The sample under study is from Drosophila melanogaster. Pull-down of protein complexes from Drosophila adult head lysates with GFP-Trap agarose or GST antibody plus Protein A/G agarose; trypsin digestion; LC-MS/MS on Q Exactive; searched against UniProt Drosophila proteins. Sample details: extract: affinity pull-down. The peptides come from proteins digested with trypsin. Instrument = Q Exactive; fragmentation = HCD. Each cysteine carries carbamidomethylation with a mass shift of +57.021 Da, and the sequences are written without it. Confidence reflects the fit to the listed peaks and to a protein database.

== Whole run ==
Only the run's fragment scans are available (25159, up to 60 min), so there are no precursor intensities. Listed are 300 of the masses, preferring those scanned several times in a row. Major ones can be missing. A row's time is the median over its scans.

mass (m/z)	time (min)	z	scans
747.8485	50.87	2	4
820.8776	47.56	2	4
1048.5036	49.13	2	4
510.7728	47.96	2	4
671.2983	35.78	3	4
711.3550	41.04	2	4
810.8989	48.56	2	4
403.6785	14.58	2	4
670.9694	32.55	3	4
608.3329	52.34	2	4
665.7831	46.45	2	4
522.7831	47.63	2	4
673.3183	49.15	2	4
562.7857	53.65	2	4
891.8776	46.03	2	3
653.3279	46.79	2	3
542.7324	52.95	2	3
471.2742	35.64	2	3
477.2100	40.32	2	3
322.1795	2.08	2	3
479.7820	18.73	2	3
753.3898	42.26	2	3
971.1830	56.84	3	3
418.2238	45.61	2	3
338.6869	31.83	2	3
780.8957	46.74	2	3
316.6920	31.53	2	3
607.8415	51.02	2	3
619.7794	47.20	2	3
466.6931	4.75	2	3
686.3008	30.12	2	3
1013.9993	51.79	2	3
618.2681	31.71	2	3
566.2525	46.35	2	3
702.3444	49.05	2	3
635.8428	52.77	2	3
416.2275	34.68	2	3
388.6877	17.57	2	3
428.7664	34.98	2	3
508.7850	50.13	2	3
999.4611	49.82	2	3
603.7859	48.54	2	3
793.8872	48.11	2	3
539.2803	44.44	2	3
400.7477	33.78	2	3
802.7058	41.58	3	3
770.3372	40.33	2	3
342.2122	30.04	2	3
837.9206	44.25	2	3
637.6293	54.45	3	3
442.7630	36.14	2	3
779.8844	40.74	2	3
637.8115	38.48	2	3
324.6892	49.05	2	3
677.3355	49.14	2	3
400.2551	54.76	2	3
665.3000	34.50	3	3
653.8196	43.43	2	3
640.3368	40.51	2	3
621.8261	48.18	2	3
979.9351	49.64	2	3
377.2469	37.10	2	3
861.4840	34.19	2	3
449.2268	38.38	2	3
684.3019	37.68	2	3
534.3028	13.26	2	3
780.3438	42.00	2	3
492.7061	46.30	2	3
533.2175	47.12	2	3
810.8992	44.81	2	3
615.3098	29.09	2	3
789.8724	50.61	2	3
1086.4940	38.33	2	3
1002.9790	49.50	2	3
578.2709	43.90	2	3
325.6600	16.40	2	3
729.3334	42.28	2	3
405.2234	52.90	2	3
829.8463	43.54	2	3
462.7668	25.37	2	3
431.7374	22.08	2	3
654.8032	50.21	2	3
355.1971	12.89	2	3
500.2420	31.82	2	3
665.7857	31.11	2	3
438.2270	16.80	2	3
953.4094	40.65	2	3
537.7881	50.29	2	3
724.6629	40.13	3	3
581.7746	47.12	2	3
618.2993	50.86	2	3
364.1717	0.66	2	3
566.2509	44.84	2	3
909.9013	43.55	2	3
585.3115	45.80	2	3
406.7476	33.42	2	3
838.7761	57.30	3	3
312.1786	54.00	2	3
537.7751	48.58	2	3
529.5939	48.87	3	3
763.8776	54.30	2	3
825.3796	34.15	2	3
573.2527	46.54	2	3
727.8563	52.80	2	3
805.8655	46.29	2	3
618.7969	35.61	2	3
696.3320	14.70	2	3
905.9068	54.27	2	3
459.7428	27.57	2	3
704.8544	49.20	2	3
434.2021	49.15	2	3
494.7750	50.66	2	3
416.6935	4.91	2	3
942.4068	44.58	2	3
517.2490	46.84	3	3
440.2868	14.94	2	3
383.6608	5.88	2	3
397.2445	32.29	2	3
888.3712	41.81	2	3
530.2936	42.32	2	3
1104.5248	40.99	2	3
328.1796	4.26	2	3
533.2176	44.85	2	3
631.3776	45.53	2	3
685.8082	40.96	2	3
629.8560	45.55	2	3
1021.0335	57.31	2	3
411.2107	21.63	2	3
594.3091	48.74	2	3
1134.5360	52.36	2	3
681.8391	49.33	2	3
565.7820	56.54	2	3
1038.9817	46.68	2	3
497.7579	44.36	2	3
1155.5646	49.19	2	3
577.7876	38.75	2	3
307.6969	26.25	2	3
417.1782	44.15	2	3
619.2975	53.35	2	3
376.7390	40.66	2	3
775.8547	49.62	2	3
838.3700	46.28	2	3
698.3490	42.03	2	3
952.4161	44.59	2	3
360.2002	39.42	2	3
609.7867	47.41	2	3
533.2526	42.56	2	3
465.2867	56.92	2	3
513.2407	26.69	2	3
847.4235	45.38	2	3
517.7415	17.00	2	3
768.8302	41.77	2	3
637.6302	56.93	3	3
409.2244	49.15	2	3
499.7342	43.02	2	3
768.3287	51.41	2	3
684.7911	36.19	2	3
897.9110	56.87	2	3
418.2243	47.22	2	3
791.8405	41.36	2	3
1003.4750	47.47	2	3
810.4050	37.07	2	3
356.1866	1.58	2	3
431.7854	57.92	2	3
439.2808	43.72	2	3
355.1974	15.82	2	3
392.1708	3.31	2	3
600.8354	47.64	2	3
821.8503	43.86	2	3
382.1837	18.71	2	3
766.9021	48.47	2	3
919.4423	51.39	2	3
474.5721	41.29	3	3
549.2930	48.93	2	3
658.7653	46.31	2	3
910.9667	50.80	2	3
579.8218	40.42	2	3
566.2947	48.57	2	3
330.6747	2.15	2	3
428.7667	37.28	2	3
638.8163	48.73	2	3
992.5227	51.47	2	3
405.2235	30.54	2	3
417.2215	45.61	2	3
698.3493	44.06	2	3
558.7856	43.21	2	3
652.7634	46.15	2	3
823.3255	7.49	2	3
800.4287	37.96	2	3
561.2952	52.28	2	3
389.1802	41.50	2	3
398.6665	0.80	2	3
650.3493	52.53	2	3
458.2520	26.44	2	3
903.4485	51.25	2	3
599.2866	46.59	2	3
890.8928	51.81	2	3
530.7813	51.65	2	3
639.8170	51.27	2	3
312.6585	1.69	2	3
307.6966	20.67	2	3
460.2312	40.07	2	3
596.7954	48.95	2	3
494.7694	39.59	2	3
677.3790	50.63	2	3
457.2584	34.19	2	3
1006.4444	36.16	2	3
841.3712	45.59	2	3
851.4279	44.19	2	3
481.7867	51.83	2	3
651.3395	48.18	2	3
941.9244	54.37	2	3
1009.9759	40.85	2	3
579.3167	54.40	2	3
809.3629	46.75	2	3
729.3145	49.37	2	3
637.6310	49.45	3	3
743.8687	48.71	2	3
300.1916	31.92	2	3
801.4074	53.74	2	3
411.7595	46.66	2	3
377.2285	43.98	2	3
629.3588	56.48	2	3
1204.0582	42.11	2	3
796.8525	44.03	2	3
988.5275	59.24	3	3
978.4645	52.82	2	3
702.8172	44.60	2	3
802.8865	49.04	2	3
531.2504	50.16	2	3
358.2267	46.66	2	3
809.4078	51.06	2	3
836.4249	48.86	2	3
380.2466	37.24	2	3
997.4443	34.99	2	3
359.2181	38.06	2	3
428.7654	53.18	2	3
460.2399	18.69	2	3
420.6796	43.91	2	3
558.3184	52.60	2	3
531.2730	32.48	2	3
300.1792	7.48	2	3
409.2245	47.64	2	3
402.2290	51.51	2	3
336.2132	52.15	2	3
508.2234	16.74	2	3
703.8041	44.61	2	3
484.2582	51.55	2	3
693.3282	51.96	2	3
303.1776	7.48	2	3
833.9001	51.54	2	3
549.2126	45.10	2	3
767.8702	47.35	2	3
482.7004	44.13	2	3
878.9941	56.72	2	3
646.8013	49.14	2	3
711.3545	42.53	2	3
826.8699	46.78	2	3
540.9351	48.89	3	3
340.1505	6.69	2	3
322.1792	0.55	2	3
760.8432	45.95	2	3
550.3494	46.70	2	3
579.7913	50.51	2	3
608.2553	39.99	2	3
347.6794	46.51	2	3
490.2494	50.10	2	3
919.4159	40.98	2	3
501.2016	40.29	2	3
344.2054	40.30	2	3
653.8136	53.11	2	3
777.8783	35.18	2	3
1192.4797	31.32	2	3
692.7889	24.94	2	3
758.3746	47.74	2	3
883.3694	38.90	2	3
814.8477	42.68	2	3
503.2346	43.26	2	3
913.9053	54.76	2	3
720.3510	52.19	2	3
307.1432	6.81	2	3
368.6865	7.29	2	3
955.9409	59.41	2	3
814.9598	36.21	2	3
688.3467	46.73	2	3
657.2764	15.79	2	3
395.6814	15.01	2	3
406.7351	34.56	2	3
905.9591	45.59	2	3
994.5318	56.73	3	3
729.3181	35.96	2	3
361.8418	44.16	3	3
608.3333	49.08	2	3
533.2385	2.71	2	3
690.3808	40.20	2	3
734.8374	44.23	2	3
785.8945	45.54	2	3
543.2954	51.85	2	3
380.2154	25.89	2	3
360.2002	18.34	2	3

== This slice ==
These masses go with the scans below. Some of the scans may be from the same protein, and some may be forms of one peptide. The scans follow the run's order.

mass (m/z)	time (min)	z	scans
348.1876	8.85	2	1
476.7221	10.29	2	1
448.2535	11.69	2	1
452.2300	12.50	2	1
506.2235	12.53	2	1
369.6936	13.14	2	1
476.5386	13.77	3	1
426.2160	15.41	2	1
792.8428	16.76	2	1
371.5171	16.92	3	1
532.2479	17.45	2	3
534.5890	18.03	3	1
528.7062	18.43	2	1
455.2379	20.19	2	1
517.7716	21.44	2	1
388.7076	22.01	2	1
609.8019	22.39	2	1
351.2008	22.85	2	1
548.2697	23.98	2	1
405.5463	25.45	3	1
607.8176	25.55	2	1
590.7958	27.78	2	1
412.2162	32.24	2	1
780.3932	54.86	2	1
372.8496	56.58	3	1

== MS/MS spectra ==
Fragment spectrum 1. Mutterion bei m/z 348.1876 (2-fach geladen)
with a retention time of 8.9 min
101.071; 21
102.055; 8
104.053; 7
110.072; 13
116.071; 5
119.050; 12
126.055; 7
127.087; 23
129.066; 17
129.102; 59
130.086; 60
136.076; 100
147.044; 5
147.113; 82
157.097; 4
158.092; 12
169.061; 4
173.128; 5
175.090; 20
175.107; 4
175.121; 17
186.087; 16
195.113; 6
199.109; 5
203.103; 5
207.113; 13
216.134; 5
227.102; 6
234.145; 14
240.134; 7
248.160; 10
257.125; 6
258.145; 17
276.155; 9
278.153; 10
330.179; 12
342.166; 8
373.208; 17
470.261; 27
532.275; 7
Peak identities: 147.113 (y1) | 276.155 (y2) | 373.208 (y3) | 470.261 (y4) | 129.066 (b2) | 129.102 (y1-18) | 130.086 (y1-17) | 258.145 (y2-18) | 101.071 (a2) | 102.055 (immonium E)
Top candidate: GAPPPEK, probable
Protein: Staphylococcal nuclease domain-containing protein 1 (Tudor-SN, Q9W0S7)

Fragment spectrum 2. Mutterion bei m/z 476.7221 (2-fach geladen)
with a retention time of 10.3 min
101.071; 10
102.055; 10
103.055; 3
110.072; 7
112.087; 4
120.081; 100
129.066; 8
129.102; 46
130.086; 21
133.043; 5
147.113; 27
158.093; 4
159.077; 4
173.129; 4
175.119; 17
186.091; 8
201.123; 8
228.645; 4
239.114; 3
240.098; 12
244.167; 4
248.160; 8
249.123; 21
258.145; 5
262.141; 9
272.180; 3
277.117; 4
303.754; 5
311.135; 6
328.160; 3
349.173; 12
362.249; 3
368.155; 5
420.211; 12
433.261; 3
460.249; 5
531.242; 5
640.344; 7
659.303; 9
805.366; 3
Peak identities: 147.113 (y1) | 262.141 (y2) | 349.173 (y3) | 420.211 (y4) | 805.366 (y7) | 277.117 (b2) | 129.102 (y1-18) | 130.086 (y1-17) | 531.242 (y5-17) | 659.303 (y6-17) | 249.123 (a2) | 159.077 (internal AS) | 328.160 (internal QQA) | 101.071 (immonium Q) | 102.055 (immonium E) | 120.081 (immonium F)
Top candidate: FEQQASDK, secure
Protein: Lysine--tRNA ligase (Aats-lys-RC, G7H7Z0)

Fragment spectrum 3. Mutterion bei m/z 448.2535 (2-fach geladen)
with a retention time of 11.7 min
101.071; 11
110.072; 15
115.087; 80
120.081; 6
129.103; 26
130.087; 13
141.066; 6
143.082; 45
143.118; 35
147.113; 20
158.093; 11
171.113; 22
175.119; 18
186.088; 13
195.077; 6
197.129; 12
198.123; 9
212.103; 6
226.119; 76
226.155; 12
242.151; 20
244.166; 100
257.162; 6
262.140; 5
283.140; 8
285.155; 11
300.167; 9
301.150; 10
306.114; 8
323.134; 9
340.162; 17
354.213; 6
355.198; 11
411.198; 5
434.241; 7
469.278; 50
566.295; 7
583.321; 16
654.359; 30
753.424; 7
Peak identities: 147.113 (y1) | 244.166 (y2) | 469.278 (y4) | 583.321 (y5) | 226.155 (b2) | 129.103 (y1-18) | 130.087 (y1-17) | 354.213 (y3-18) | 355.198 (y3-17) | 566.295 (y5-17) | 340.162 (internal NPQ) | 101.071 (immonium Q)
Top candidate: KPSNPQPK, outside chance; alternatively KPSNQPPK, outside chance
The order of two neighbouring residues is in doubt.

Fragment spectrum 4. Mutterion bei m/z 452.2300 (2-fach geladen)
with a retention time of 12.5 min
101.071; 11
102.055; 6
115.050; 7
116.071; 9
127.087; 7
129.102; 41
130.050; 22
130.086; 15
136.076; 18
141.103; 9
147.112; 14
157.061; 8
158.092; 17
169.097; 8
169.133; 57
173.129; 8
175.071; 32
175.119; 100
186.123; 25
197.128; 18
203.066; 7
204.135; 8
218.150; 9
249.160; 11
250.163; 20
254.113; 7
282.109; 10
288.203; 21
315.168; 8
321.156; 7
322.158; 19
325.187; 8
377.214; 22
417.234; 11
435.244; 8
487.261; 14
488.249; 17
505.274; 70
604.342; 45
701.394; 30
Peak identities: 175.119 (y1) | 377.214 (y3) | 505.274 (y4) | 604.342 (y5) | 701.394 (y6) | 203.066 (b2) | 158.092 (y1-17) | 487.261 (y4-18) | 488.249 (y4-17) | 282.109 (b3-18) | 175.071 (a2) | 169.133 (internal PV-28) | 197.128 (internal PV) | 325.187 (internal PVQ) | 101.071 (immonium Q)
Top candidate: DSPVQTTR, secure
Protein: Alanine--glyoxylate aminotransferase 2, mitochondrial (CG11241, Q95TT3)

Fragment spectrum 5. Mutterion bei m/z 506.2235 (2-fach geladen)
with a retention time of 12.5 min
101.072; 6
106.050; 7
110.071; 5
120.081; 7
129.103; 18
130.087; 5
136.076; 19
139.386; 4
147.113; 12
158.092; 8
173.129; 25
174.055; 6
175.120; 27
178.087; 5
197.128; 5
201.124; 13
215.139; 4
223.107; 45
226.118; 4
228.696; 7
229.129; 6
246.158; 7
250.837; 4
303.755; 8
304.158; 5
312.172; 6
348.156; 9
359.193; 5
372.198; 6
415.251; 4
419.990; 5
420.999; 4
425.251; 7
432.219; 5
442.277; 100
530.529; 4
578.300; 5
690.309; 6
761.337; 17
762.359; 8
Peak identities: 175.120 (y1) | 304.158 (y2) | 432.219 (y3) | 690.309 (y5) | 761.337 (y6) | 158.092 (y1-17) | 223.107 (a2) | 101.072 (immonium Q) | 136.076 (immonium Y)
Top candidate: SYAEEQER, secure
Protein: Glutactin (Glt, P33438)

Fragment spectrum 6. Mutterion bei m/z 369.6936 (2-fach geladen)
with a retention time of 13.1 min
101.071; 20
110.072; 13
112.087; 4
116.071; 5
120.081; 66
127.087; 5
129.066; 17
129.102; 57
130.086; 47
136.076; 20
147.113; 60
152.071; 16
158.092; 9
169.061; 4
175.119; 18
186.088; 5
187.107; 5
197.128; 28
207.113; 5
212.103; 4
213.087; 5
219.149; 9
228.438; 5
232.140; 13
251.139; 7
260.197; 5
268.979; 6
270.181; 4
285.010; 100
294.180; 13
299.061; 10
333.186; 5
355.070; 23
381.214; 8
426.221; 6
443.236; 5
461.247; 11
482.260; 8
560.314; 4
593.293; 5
Peak identities: 147.113 (y1) | 294.180 (y2) | 381.214 (y3) | 482.260 (y4) | 129.066 (b2) | 129.102 (y1-18) | 130.086 (y1-17) | 593.293 (y5-17) | 101.071 (a2) | 120.081 (immonium F)
Top candidate: AGQTSFK, secure
Protein: Nuclear pore complex protein Nup75 (Nup75, A1YK02)

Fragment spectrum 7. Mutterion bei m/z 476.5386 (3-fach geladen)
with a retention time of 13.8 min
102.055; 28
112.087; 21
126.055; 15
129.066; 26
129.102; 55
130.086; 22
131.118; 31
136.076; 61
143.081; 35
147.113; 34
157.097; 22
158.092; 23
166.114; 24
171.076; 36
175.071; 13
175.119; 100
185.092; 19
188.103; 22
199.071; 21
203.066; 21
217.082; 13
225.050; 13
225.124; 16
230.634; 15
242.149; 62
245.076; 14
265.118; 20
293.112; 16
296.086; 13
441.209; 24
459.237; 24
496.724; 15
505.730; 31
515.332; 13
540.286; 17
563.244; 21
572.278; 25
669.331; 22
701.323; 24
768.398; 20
Peak identities: 175.119 (y1) | 166.114 (y2^2) | 230.634 (y3^2) | 441.209 (y6^2) | 505.730 (y7^2) | 563.244 (y8^2) | 158.092 (y1-17) | 572.278 (y4-17) | 701.323 (y5-17) | 496.724 (y7-18^2) | 199.071 (b2-17) | 188.103 (a2) | 102.055 (immonium E) | 112.087 (immonium R-17) | 136.076 (immonium Y)
Top candidate: NTSDEYEEERR, secure
Protein: Signal recognition particle subunit SRP72 (Srp72, Q5BHY9)

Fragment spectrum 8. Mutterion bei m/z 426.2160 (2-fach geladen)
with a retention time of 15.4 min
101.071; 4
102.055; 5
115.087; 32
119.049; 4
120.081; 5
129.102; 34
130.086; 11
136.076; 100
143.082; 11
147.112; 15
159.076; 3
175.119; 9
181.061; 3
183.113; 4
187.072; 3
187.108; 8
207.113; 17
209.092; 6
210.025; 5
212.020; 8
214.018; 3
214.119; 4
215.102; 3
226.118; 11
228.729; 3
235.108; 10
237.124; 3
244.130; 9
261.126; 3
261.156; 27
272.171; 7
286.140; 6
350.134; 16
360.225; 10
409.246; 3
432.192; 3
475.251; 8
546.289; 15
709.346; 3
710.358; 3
Peak identities: 147.112 (y1) | 261.156 (y2) | 360.225 (y3) | 475.251 (y4) | 546.289 (y5) | 709.346 (y6) | 143.082 (b2) | 129.102 (y1-18) | 130.086 (y1-17) | 244.130 (y2-17) | 115.087 (a2) | 159.076 (internal AD-28) | 187.072 (internal AD) | 187.108 (internal DV-28) | 207.113 (internal AY-28) | 214.119 (internal VN) | 215.102 (internal DV) | 235.108 (internal AY) | 286.140 (internal ADV) | 350.134 (internal YAD) | 136.076 (immonium Y)
Top candidate: AAYADVNK, secure
Protein: Signal recognition particle subunit SRP72 (Srp72, Q5BHY9)

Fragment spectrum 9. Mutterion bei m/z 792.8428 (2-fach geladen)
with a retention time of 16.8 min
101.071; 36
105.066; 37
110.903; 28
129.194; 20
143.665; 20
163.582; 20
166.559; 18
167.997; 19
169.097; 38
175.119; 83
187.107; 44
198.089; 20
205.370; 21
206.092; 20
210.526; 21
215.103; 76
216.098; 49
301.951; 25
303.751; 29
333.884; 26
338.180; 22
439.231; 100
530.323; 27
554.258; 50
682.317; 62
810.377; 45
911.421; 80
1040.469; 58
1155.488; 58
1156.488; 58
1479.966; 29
Peak identities: 175.119 (y1) | 338.180 (y2) | 439.231 (y3) | 554.258 (y4) | 682.317 (y5) | 810.377 (y6) | 911.421 (y7) | 1040.469 (y8) | 1155.488 (y9) | 215.103 (b2) | 187.107 (a2) | 198.089 (internal SQ-18) | 216.098 (internal SQ) | 101.071 (immonium Q) | 1156.488 (y9 M+1)
Top candidate: VDSQDETQQDTYR, secure
Protein: LD44506p (Tbc1d22, Q95RC5)

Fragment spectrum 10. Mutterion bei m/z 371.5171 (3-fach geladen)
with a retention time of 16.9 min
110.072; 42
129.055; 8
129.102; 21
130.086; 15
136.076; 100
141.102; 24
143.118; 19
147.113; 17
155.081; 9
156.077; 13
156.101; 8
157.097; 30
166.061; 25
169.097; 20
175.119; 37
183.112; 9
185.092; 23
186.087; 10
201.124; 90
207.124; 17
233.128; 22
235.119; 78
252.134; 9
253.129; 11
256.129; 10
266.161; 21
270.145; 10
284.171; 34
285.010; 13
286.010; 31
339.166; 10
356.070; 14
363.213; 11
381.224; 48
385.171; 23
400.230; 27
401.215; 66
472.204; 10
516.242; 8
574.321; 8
Peak identities: 147.113 (y1) | 284.171 (y2) | 381.224 (y3) | 185.092 (b2) | 256.129 (b3) | 472.204 (b5) | 129.102 (y1-18) | 130.086 (y1-17) | 266.161 (y2-18) | 363.213 (y3-18) | 339.166 (b4-18) | 157.097 (a2) | 252.134 (internal PAT-18) | 270.145 (internal PAT) | 385.171 (internal PATD) | 110.072 (immonium H) | 136.076 (immonium Y)
Top candidate: SPATDPYPHK, secure
Protein: Lysine--tRNA ligase (Aats-lys-RC, G7H7Z0)

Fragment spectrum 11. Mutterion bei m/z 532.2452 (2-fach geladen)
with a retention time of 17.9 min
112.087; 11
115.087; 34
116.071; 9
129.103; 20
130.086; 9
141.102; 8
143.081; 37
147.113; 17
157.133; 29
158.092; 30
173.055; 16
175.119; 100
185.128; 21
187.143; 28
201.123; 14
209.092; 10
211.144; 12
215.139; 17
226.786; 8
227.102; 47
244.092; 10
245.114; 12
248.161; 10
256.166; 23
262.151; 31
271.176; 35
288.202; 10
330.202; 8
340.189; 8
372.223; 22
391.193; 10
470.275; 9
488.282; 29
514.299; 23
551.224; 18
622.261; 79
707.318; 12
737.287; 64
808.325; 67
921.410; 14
Peak identities: 175.119 (y1) | 262.151 (y2) | 391.193 (y3) | 551.224 (y4) | 622.261 (y5) | 737.287 (y6) | 808.325 (y7) | 921.410 (y8) | 143.081 (b2) | 256.166 (b3) | 158.092 (y1-17) | 115.087 (a2) | 157.133 (internal AL-28) | 185.128 (internal AL) | 112.087 (immonium R-17)
Top candidate: AALADACESR, secure
Protein: Signal recognition particle subunit SRP72 (Srp72, Q5BHY9)

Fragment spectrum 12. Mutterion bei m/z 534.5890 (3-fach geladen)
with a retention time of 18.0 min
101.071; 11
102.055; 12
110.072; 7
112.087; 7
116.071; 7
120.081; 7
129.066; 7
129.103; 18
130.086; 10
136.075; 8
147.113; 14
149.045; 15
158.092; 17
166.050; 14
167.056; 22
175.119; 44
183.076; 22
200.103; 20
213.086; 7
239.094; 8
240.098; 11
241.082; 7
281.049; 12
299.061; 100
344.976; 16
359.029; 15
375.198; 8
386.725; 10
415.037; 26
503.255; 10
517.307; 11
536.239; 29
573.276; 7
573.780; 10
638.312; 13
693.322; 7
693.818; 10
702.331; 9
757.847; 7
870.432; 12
Peak identities: 175.119 (y1) | 375.198 (y3) | 503.255 (y4) | 386.725 (y6^2) | 573.276 (y9^2) | 200.103 (b2) | 158.092 (y1-17) | 870.432 (y7-17) | 693.322 (y11-17^2) | 183.076 (b2-17) | 101.071 (immonium Q) | 102.055 (immonium E) | 112.087 (immonium R-17) | 573.780 (y9^2 M+1) | 693.818 (y11-17^2 M+1)
Top candidate: AQQEEEDRIQAER, secure
Protein: Glutactin (Glt, P33438)

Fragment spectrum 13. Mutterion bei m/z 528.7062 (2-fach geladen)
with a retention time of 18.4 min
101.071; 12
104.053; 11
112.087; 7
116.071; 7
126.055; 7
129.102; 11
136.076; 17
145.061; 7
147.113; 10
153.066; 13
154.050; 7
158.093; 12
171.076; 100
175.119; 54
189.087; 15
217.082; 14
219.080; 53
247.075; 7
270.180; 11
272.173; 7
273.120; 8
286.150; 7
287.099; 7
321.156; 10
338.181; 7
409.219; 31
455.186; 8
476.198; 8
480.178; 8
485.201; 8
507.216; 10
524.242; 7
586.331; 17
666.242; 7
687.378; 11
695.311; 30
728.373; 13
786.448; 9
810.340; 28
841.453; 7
Peak identities: 175.119 (y1) | 338.181 (y2) | 409.219 (y3) | 524.242 (y4) | 695.311 (y6) | 810.340 (y7) | 247.075 (b2) | 158.093 (y1-17) | 321.156 (y2-17) | 507.216 (y4-17) | 219.080 (a2) | 287.099 (internal DGN) | 104.053 (immonium M) | 112.087 (immonium R-17) | 136.076 (immonium Y)
Top candidate: DMDGNDAYR, secure
Protein: Glycine cleavage system P protein (Gldc, Q9VH09)

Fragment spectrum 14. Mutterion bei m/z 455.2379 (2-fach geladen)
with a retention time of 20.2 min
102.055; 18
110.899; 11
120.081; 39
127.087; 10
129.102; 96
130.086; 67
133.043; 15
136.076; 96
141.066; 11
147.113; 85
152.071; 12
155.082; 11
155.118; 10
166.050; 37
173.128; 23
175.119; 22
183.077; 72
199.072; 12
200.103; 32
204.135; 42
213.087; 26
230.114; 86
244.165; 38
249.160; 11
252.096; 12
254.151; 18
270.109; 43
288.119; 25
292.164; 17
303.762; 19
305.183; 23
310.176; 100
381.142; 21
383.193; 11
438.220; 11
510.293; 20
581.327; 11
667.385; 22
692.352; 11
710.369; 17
Peak identities: 147.113 (y1) | 310.176 (y2) | 510.293 (y4) | 581.327 (y5) | 710.369 (y6) | 200.103 (b2) | 129.102 (y1-18) | 130.086 (y1-17) | 292.164 (y2-18) | 692.352 (y6-18) | 183.077 (b2-17) | 270.109 (internal EAS-18) | 288.119 (internal EAS) | 102.055 (immonium E) | 136.076 (immonium Y)
Top candidate: AQEASIYK, secure
Protein: 2-hydroxyacyl-CoA lyase (Hacl, Q7K3B7)

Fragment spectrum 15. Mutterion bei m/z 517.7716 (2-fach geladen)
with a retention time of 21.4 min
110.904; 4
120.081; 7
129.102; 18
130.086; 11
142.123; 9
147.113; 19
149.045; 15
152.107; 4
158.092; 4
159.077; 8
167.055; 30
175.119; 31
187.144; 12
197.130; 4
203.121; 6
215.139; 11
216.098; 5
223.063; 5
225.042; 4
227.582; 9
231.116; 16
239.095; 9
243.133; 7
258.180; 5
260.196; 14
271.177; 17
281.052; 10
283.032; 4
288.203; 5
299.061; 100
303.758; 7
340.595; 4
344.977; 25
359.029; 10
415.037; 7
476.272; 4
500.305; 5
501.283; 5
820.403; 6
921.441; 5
Peak identities: 147.113 (y1) | 260.196 (y2) | 476.272 (y4) | 820.403 (y8) | 215.139 (b2) | 129.102 (y1-18) | 130.086 (y1-17) | 197.130 (b2-18) | 187.144 (a2)
Top candidate: LTGETGTDLK, secure
Protein: U5 small nuclear ribonucleoprotein 200 kDa helicase (Brr2, Q9VUV9)

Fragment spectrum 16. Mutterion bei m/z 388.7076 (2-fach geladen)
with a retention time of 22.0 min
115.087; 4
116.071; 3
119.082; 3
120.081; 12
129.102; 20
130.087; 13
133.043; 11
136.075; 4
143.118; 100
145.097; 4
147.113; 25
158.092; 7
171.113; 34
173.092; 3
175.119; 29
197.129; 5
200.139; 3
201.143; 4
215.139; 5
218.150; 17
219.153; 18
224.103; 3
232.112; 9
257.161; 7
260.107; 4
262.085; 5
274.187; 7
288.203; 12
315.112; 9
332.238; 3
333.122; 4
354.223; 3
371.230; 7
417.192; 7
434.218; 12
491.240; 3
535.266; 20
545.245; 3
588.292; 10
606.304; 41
Peak identities: 175.119 (y1) | 274.187 (y2) | 434.218 (y3) | 535.266 (y4) | 606.304 (y5) | 171.113 (b2) | 158.092 (y1-17) | 257.161 (y2-17) | 417.192 (y3-17) | 588.292 (y5-18) | 143.118 (a2) | 145.097 (internal AT-28) | 173.092 (internal AT) | 232.112 (internal CV-28) | 260.107 (internal CV) | 262.085 (internal TC) | 315.112 (internal ATC-18) | 333.122 (internal ATC) | 133.043 (immonium C(cam))
Top candidate: GLATCVR, secure
Protein: Staphylococcal nuclease domain-containing protein 1 (Tudor-SN, Q9W0S7)

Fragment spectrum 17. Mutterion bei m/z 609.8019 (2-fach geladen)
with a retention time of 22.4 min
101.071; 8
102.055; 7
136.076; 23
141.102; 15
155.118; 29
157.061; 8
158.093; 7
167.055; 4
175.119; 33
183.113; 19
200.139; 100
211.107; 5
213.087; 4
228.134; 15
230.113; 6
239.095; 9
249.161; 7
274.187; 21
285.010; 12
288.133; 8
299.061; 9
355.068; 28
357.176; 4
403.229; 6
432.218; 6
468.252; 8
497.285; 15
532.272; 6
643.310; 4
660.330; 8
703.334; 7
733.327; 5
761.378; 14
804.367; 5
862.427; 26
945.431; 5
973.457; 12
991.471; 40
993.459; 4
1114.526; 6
Peak identities: 175.119 (y1) | 274.187 (y2) | 403.229 (y3) | 532.272 (y4) | 660.330 (y5) | 761.378 (y6) | 862.427 (y7) | 991.471 (y8) | 228.134 (b2) | 357.176 (b3) | 158.093 (y1-17) | 643.310 (y5-17) | 973.457 (y8-18) | 211.107 (b2-17) | 200.139 (a2) | 230.113 (internal TQ) | 101.071 (immonium Q) | 102.055 (immonium E)
Top candidate: NIETTQEEVR, secure
Protein: U5 small nuclear ribonucleoprotein 200 kDa helicase (Brr2, Q9VUV9)

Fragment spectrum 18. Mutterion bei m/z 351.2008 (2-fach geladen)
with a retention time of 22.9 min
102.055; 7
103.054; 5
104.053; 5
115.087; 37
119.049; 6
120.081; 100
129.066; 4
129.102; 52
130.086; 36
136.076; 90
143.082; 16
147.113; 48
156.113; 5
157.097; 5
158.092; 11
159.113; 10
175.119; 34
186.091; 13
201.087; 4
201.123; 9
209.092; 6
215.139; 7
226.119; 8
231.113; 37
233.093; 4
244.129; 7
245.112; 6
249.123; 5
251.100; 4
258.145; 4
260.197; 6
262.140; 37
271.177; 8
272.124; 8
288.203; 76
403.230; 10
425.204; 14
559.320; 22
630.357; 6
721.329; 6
Peak identities: 175.119 (y1) | 288.203 (y2) | 403.230 (y3) | 559.320 (y5) | 630.357 (y6) | 143.082 (b2) | 158.092 (y1-17) | 271.177 (y2-17) | 115.087 (a2) | 272.124 (internal GVD)
Top candidate: AAGVDLR, secure
Protein: Deoxyuridine 5'-triphosphate nucleotidohydrolase (dUTPase, Q9V3I1)

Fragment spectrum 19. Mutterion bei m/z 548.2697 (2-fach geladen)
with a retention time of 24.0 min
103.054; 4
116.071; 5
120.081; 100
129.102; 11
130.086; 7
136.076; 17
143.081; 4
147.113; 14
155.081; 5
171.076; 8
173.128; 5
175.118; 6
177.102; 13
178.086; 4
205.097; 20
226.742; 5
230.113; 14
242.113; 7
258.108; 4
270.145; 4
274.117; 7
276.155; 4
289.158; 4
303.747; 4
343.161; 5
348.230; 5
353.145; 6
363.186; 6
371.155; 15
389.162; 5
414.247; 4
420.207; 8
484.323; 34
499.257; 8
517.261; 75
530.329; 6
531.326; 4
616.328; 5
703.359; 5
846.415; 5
Peak identities: 147.113 (y1) | 276.155 (y2) | 363.186 (y3) | 420.207 (y4) | 517.261 (y5) | 616.328 (y6) | 703.359 (y7) | 205.097 (b2) | 129.102 (y1-18) | 130.086 (y1-17) | 274.117 (b3-18) | 177.102 (a2) | 155.081 (internal PG) | 242.113 (internal PGS) | 371.155 (internal PGSE) | 120.081 (immonium F)
Top candidate: FGSTSVPGSEK, secure
Protein: Putative hydroxypyruvate isomerase (Gip, P36951)

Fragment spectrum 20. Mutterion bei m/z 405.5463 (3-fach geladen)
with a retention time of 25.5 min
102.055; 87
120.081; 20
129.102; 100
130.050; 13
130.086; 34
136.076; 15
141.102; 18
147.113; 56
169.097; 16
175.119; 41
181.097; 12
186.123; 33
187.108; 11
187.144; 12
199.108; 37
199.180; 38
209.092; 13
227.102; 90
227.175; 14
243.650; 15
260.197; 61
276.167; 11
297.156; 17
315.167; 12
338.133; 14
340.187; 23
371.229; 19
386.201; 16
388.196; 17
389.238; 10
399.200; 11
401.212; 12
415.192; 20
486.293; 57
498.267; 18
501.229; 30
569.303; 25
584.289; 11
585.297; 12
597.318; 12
Peak identities: 147.113 (y1) | 260.197 (y2) | 389.238 (y3) | 486.293 (y4) | 243.650 (y4^2) | 186.123 (b2) | 315.167 (b3) | 386.201 (b4) | 501.229 (b5) | 129.102 (y1-18) | 130.086 (y1-17) | 371.229 (y3-18) | 597.318 (y5-18) | 169.097 (b2-17) | 297.156 (b3-18) | 340.187 (internal PEL) | 102.055 (immonium E)
Top candidate: GKEADVEPELK, secure
Protein: Trehalose transporter 1 (Tret1, A1Z8N1) (or a close relative)

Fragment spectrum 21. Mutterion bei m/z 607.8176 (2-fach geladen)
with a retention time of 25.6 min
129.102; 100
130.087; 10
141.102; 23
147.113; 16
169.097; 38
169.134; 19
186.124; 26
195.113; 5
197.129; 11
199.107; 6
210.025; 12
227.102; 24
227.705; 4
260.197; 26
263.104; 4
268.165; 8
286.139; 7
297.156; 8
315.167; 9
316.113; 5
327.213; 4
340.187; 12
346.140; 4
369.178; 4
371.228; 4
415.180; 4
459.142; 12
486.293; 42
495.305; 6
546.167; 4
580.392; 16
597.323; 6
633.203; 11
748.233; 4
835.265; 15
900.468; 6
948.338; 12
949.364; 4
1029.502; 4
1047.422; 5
Same neutral mass as scan 20, at another charge and at about the same time. Shared peaks include that scan's b2, b3, y1, y2 and y4.
Peak identities: 147.113 (y1) | 260.197 (y2) | 486.293 (y4) | 900.468 (y8) | 1029.502 (y9) | 186.124 (b2) | 315.167 (b3) | 129.102 (y1-18) | 130.087 (y1-17) | 371.228 (y3-18) | 597.323 (y5-18) | 169.097 (b2-17) | 297.156 (b3-18) | 369.178 (b4-17) | 286.139 (internal ADV) | 316.113 (internal EAD) | 340.187 (internal PEL) | 415.180 (internal EADV)
Top candidate: GKEADVEPELK, secure
Protein: Trehalose transporter 1 (Tret1, A1Z8N1) (or a close relative)

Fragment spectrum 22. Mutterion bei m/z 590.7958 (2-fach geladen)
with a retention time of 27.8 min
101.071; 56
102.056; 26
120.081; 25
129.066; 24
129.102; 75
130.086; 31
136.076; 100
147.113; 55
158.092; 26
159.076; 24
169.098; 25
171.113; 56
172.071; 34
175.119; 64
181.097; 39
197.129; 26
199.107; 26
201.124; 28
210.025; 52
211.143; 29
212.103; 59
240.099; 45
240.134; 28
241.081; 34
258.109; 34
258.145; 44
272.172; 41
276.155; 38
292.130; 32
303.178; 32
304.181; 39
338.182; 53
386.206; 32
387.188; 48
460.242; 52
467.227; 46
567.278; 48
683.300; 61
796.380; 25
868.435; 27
Peak identities: 147.113 (y1) | 276.155 (y2) | 567.278 (y4) | 868.435 (y7) | 212.103 (b3) | 129.102 (y1-18) | 130.086 (y1-17) | 258.145 (y2-18) | 386.206 (y3-18) | 387.188 (y3-17) | 101.071 (immonium Q) | 102.056 (immonium E) | 136.076 (immonium Y)
Top candidate: GGPTSTLYQEK, secure
Protein: Uncharacterized protein, isoform L (Dmel\CG1674, H9XVM9)

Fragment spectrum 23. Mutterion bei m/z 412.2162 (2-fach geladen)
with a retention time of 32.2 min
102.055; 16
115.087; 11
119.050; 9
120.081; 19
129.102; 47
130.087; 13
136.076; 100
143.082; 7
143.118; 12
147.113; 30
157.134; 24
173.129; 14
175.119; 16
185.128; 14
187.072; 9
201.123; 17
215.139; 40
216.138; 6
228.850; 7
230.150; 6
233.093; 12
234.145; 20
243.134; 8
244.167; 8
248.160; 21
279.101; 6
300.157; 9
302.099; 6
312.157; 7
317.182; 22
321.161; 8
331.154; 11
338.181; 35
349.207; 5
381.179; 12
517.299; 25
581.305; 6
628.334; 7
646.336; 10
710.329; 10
Peak identities: 147.113 (y1) | 234.145 (y2) | 381.179 (y3) | 581.305 (y5) | 710.329 (y6) | 243.134 (b2) | 129.102 (y1-18) | 130.087 (y1-17) | 216.138 (y2-18) | 317.182 (y3-64) | 517.299 (y5-64) | 312.157 (b3-18) | 215.139 (a2) | 102.055 (immonium E)
Top candidate: LESLM(ox)SK, secure
Protein: Staphylococcal nuclease domain-containing protein 1 (Tudor-SN, Q9W0S7)

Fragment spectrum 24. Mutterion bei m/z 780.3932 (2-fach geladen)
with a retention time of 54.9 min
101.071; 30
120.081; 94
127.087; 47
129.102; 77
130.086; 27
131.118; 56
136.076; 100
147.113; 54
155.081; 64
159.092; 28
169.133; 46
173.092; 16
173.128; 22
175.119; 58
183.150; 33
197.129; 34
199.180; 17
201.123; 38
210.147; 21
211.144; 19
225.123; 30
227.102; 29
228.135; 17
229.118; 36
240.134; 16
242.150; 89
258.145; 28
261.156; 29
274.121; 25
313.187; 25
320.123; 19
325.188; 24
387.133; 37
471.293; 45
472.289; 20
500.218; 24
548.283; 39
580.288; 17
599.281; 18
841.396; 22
Peak identities: 147.113 (y1) | 548.283 (y4) | 242.150 (b2) | 313.187 (b3) | 129.102 (y1-18) | 130.086 (y1-17) | 258.145 (y2-17) | 225.123 (b2-17) | 387.133 (internal PEC) | 500.218 (internal PECL) | 101.071 (immonium Q) | 159.092 (immonium W)
Top candidate: LQATPECLVSWQK, probable
Protein: Tubulin-specific chaperone D (Tbcd, Q9VQ78)

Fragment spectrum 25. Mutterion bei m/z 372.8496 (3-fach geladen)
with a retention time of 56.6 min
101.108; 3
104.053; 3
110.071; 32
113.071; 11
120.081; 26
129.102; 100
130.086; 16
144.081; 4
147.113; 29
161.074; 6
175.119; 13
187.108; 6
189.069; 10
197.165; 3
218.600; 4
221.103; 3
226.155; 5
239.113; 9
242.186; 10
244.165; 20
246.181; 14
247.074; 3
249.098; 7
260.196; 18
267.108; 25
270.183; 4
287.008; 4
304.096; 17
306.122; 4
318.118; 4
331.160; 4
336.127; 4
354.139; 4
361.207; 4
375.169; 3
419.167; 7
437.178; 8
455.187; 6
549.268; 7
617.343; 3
Peak identities: 147.113 (y1) | 246.181 (y2) | 361.207 (y3) | 549.268 (y5) | 267.108 (b2) | 354.139 (b3) | 455.187 (b4) | 129.102 (y1-18) | 130.086 (y1-17) | 249.098 (b2-18) | 336.127 (b3-18) | 437.178 (b4-18) | 239.113 (a2) | 304.096 (internal GMD) | 101.108 (immonium K) | 104.053 (immonium M) | 110.071 (immonium H)
Top candidate: HESTLGMDVK, secure
Protein: Large ribosomal subunit protein eL29 (RpL29, Q24154)

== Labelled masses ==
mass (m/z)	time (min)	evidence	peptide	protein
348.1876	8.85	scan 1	GAPPPEK	Tudor-SN
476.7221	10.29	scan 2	FEQQASDK	Aats-lys-RC
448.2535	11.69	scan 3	KPSNPQPK (only a guess)	-
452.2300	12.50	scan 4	DSPVQTTR	Alanine--glyoxylate aminotransferase 2, mitochondrial (Q95TT3)
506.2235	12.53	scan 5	SYAEEQER	Glt
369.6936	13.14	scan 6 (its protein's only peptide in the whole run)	AGQTSFK	Nup75 (rests on one peptide)
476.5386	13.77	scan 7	NTSDEYEEERR	Srp72
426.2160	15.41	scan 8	AAYADVNK	Srp72
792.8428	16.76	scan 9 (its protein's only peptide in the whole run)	VDSQDETQQDTYR	Tbc1d22 (rests on one peptide)
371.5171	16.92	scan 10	SPATDPYPHK	Aats-lys-RC
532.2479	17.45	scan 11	AALADACESR	Srp72
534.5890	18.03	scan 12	AQQEEEDRIQAER	Glt
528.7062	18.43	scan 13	DMDGNDAYR	Gldc
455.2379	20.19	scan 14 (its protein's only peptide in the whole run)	AQEASIYK	Hacl (rests on one peptide)
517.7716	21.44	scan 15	LTGETGTDLK	Brr2
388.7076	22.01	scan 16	GLATCVR	Tudor-SN
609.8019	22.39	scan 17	NIETTQEEVR	Brr2
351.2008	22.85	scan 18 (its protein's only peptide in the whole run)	AAGVDLR	dUTPase (rests on one peptide)
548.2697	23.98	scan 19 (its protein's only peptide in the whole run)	FGSTSVPGSEK	Gip (rests on one peptide)
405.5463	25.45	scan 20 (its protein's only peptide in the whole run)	GKEADVEPELK	Tret1 (or a close relative) (rests on one peptide)
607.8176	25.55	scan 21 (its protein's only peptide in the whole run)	GKEADVEPELK	Tret1 (or a close relative) (rests on one peptide)
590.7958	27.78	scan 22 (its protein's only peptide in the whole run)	GGPTSTLYQEK	Uncharacterized protein, isoform L (H9XVM9) (rests on one peptide)
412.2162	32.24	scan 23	LESLM(ox)SK	Tudor-SN
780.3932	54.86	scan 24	LQATPECLVSWQK	Tbcd
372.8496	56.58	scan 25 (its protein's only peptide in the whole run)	HESTLGMDVK	RpL29 (rests on one peptide)

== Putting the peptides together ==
- Scans 1, 16 and 23: 3 peptides of Staphylococcal nuclease domain-containing protein 1 (Tudor-SN, Q9W0S7). These scans cover residues 45-51, 467-473 and 727-733 of its 926 residues.
- Scans 2 and 10: 2 peptides of Lysine--tRNA ligase (Aats-lys-RC, G7H7Z0). These scans cover residues 104-113 and 528-535 of its 607 residues.
- Scans 5 and 12: 2 peptides of Glutactin (Glt, P33438). These scans cover residues 927-934 and 1008-1020 of its 1026 residues.
- Scans 7, 8 and 11: 3 peptides of Signal recognition particle subunit SRP72 (Srp72, Q5BHY9). These scans cover residues 14-21, 137-147 and 281-290 of its 650 residues.
- Scans 15 and 17: 2 peptides of U5 small nuclear ribonucleoprotein 200 kDa helicase (Brr2, Q9VUV9). These scans cover residues 638-647 and 1407-1416 of its 2142 residues.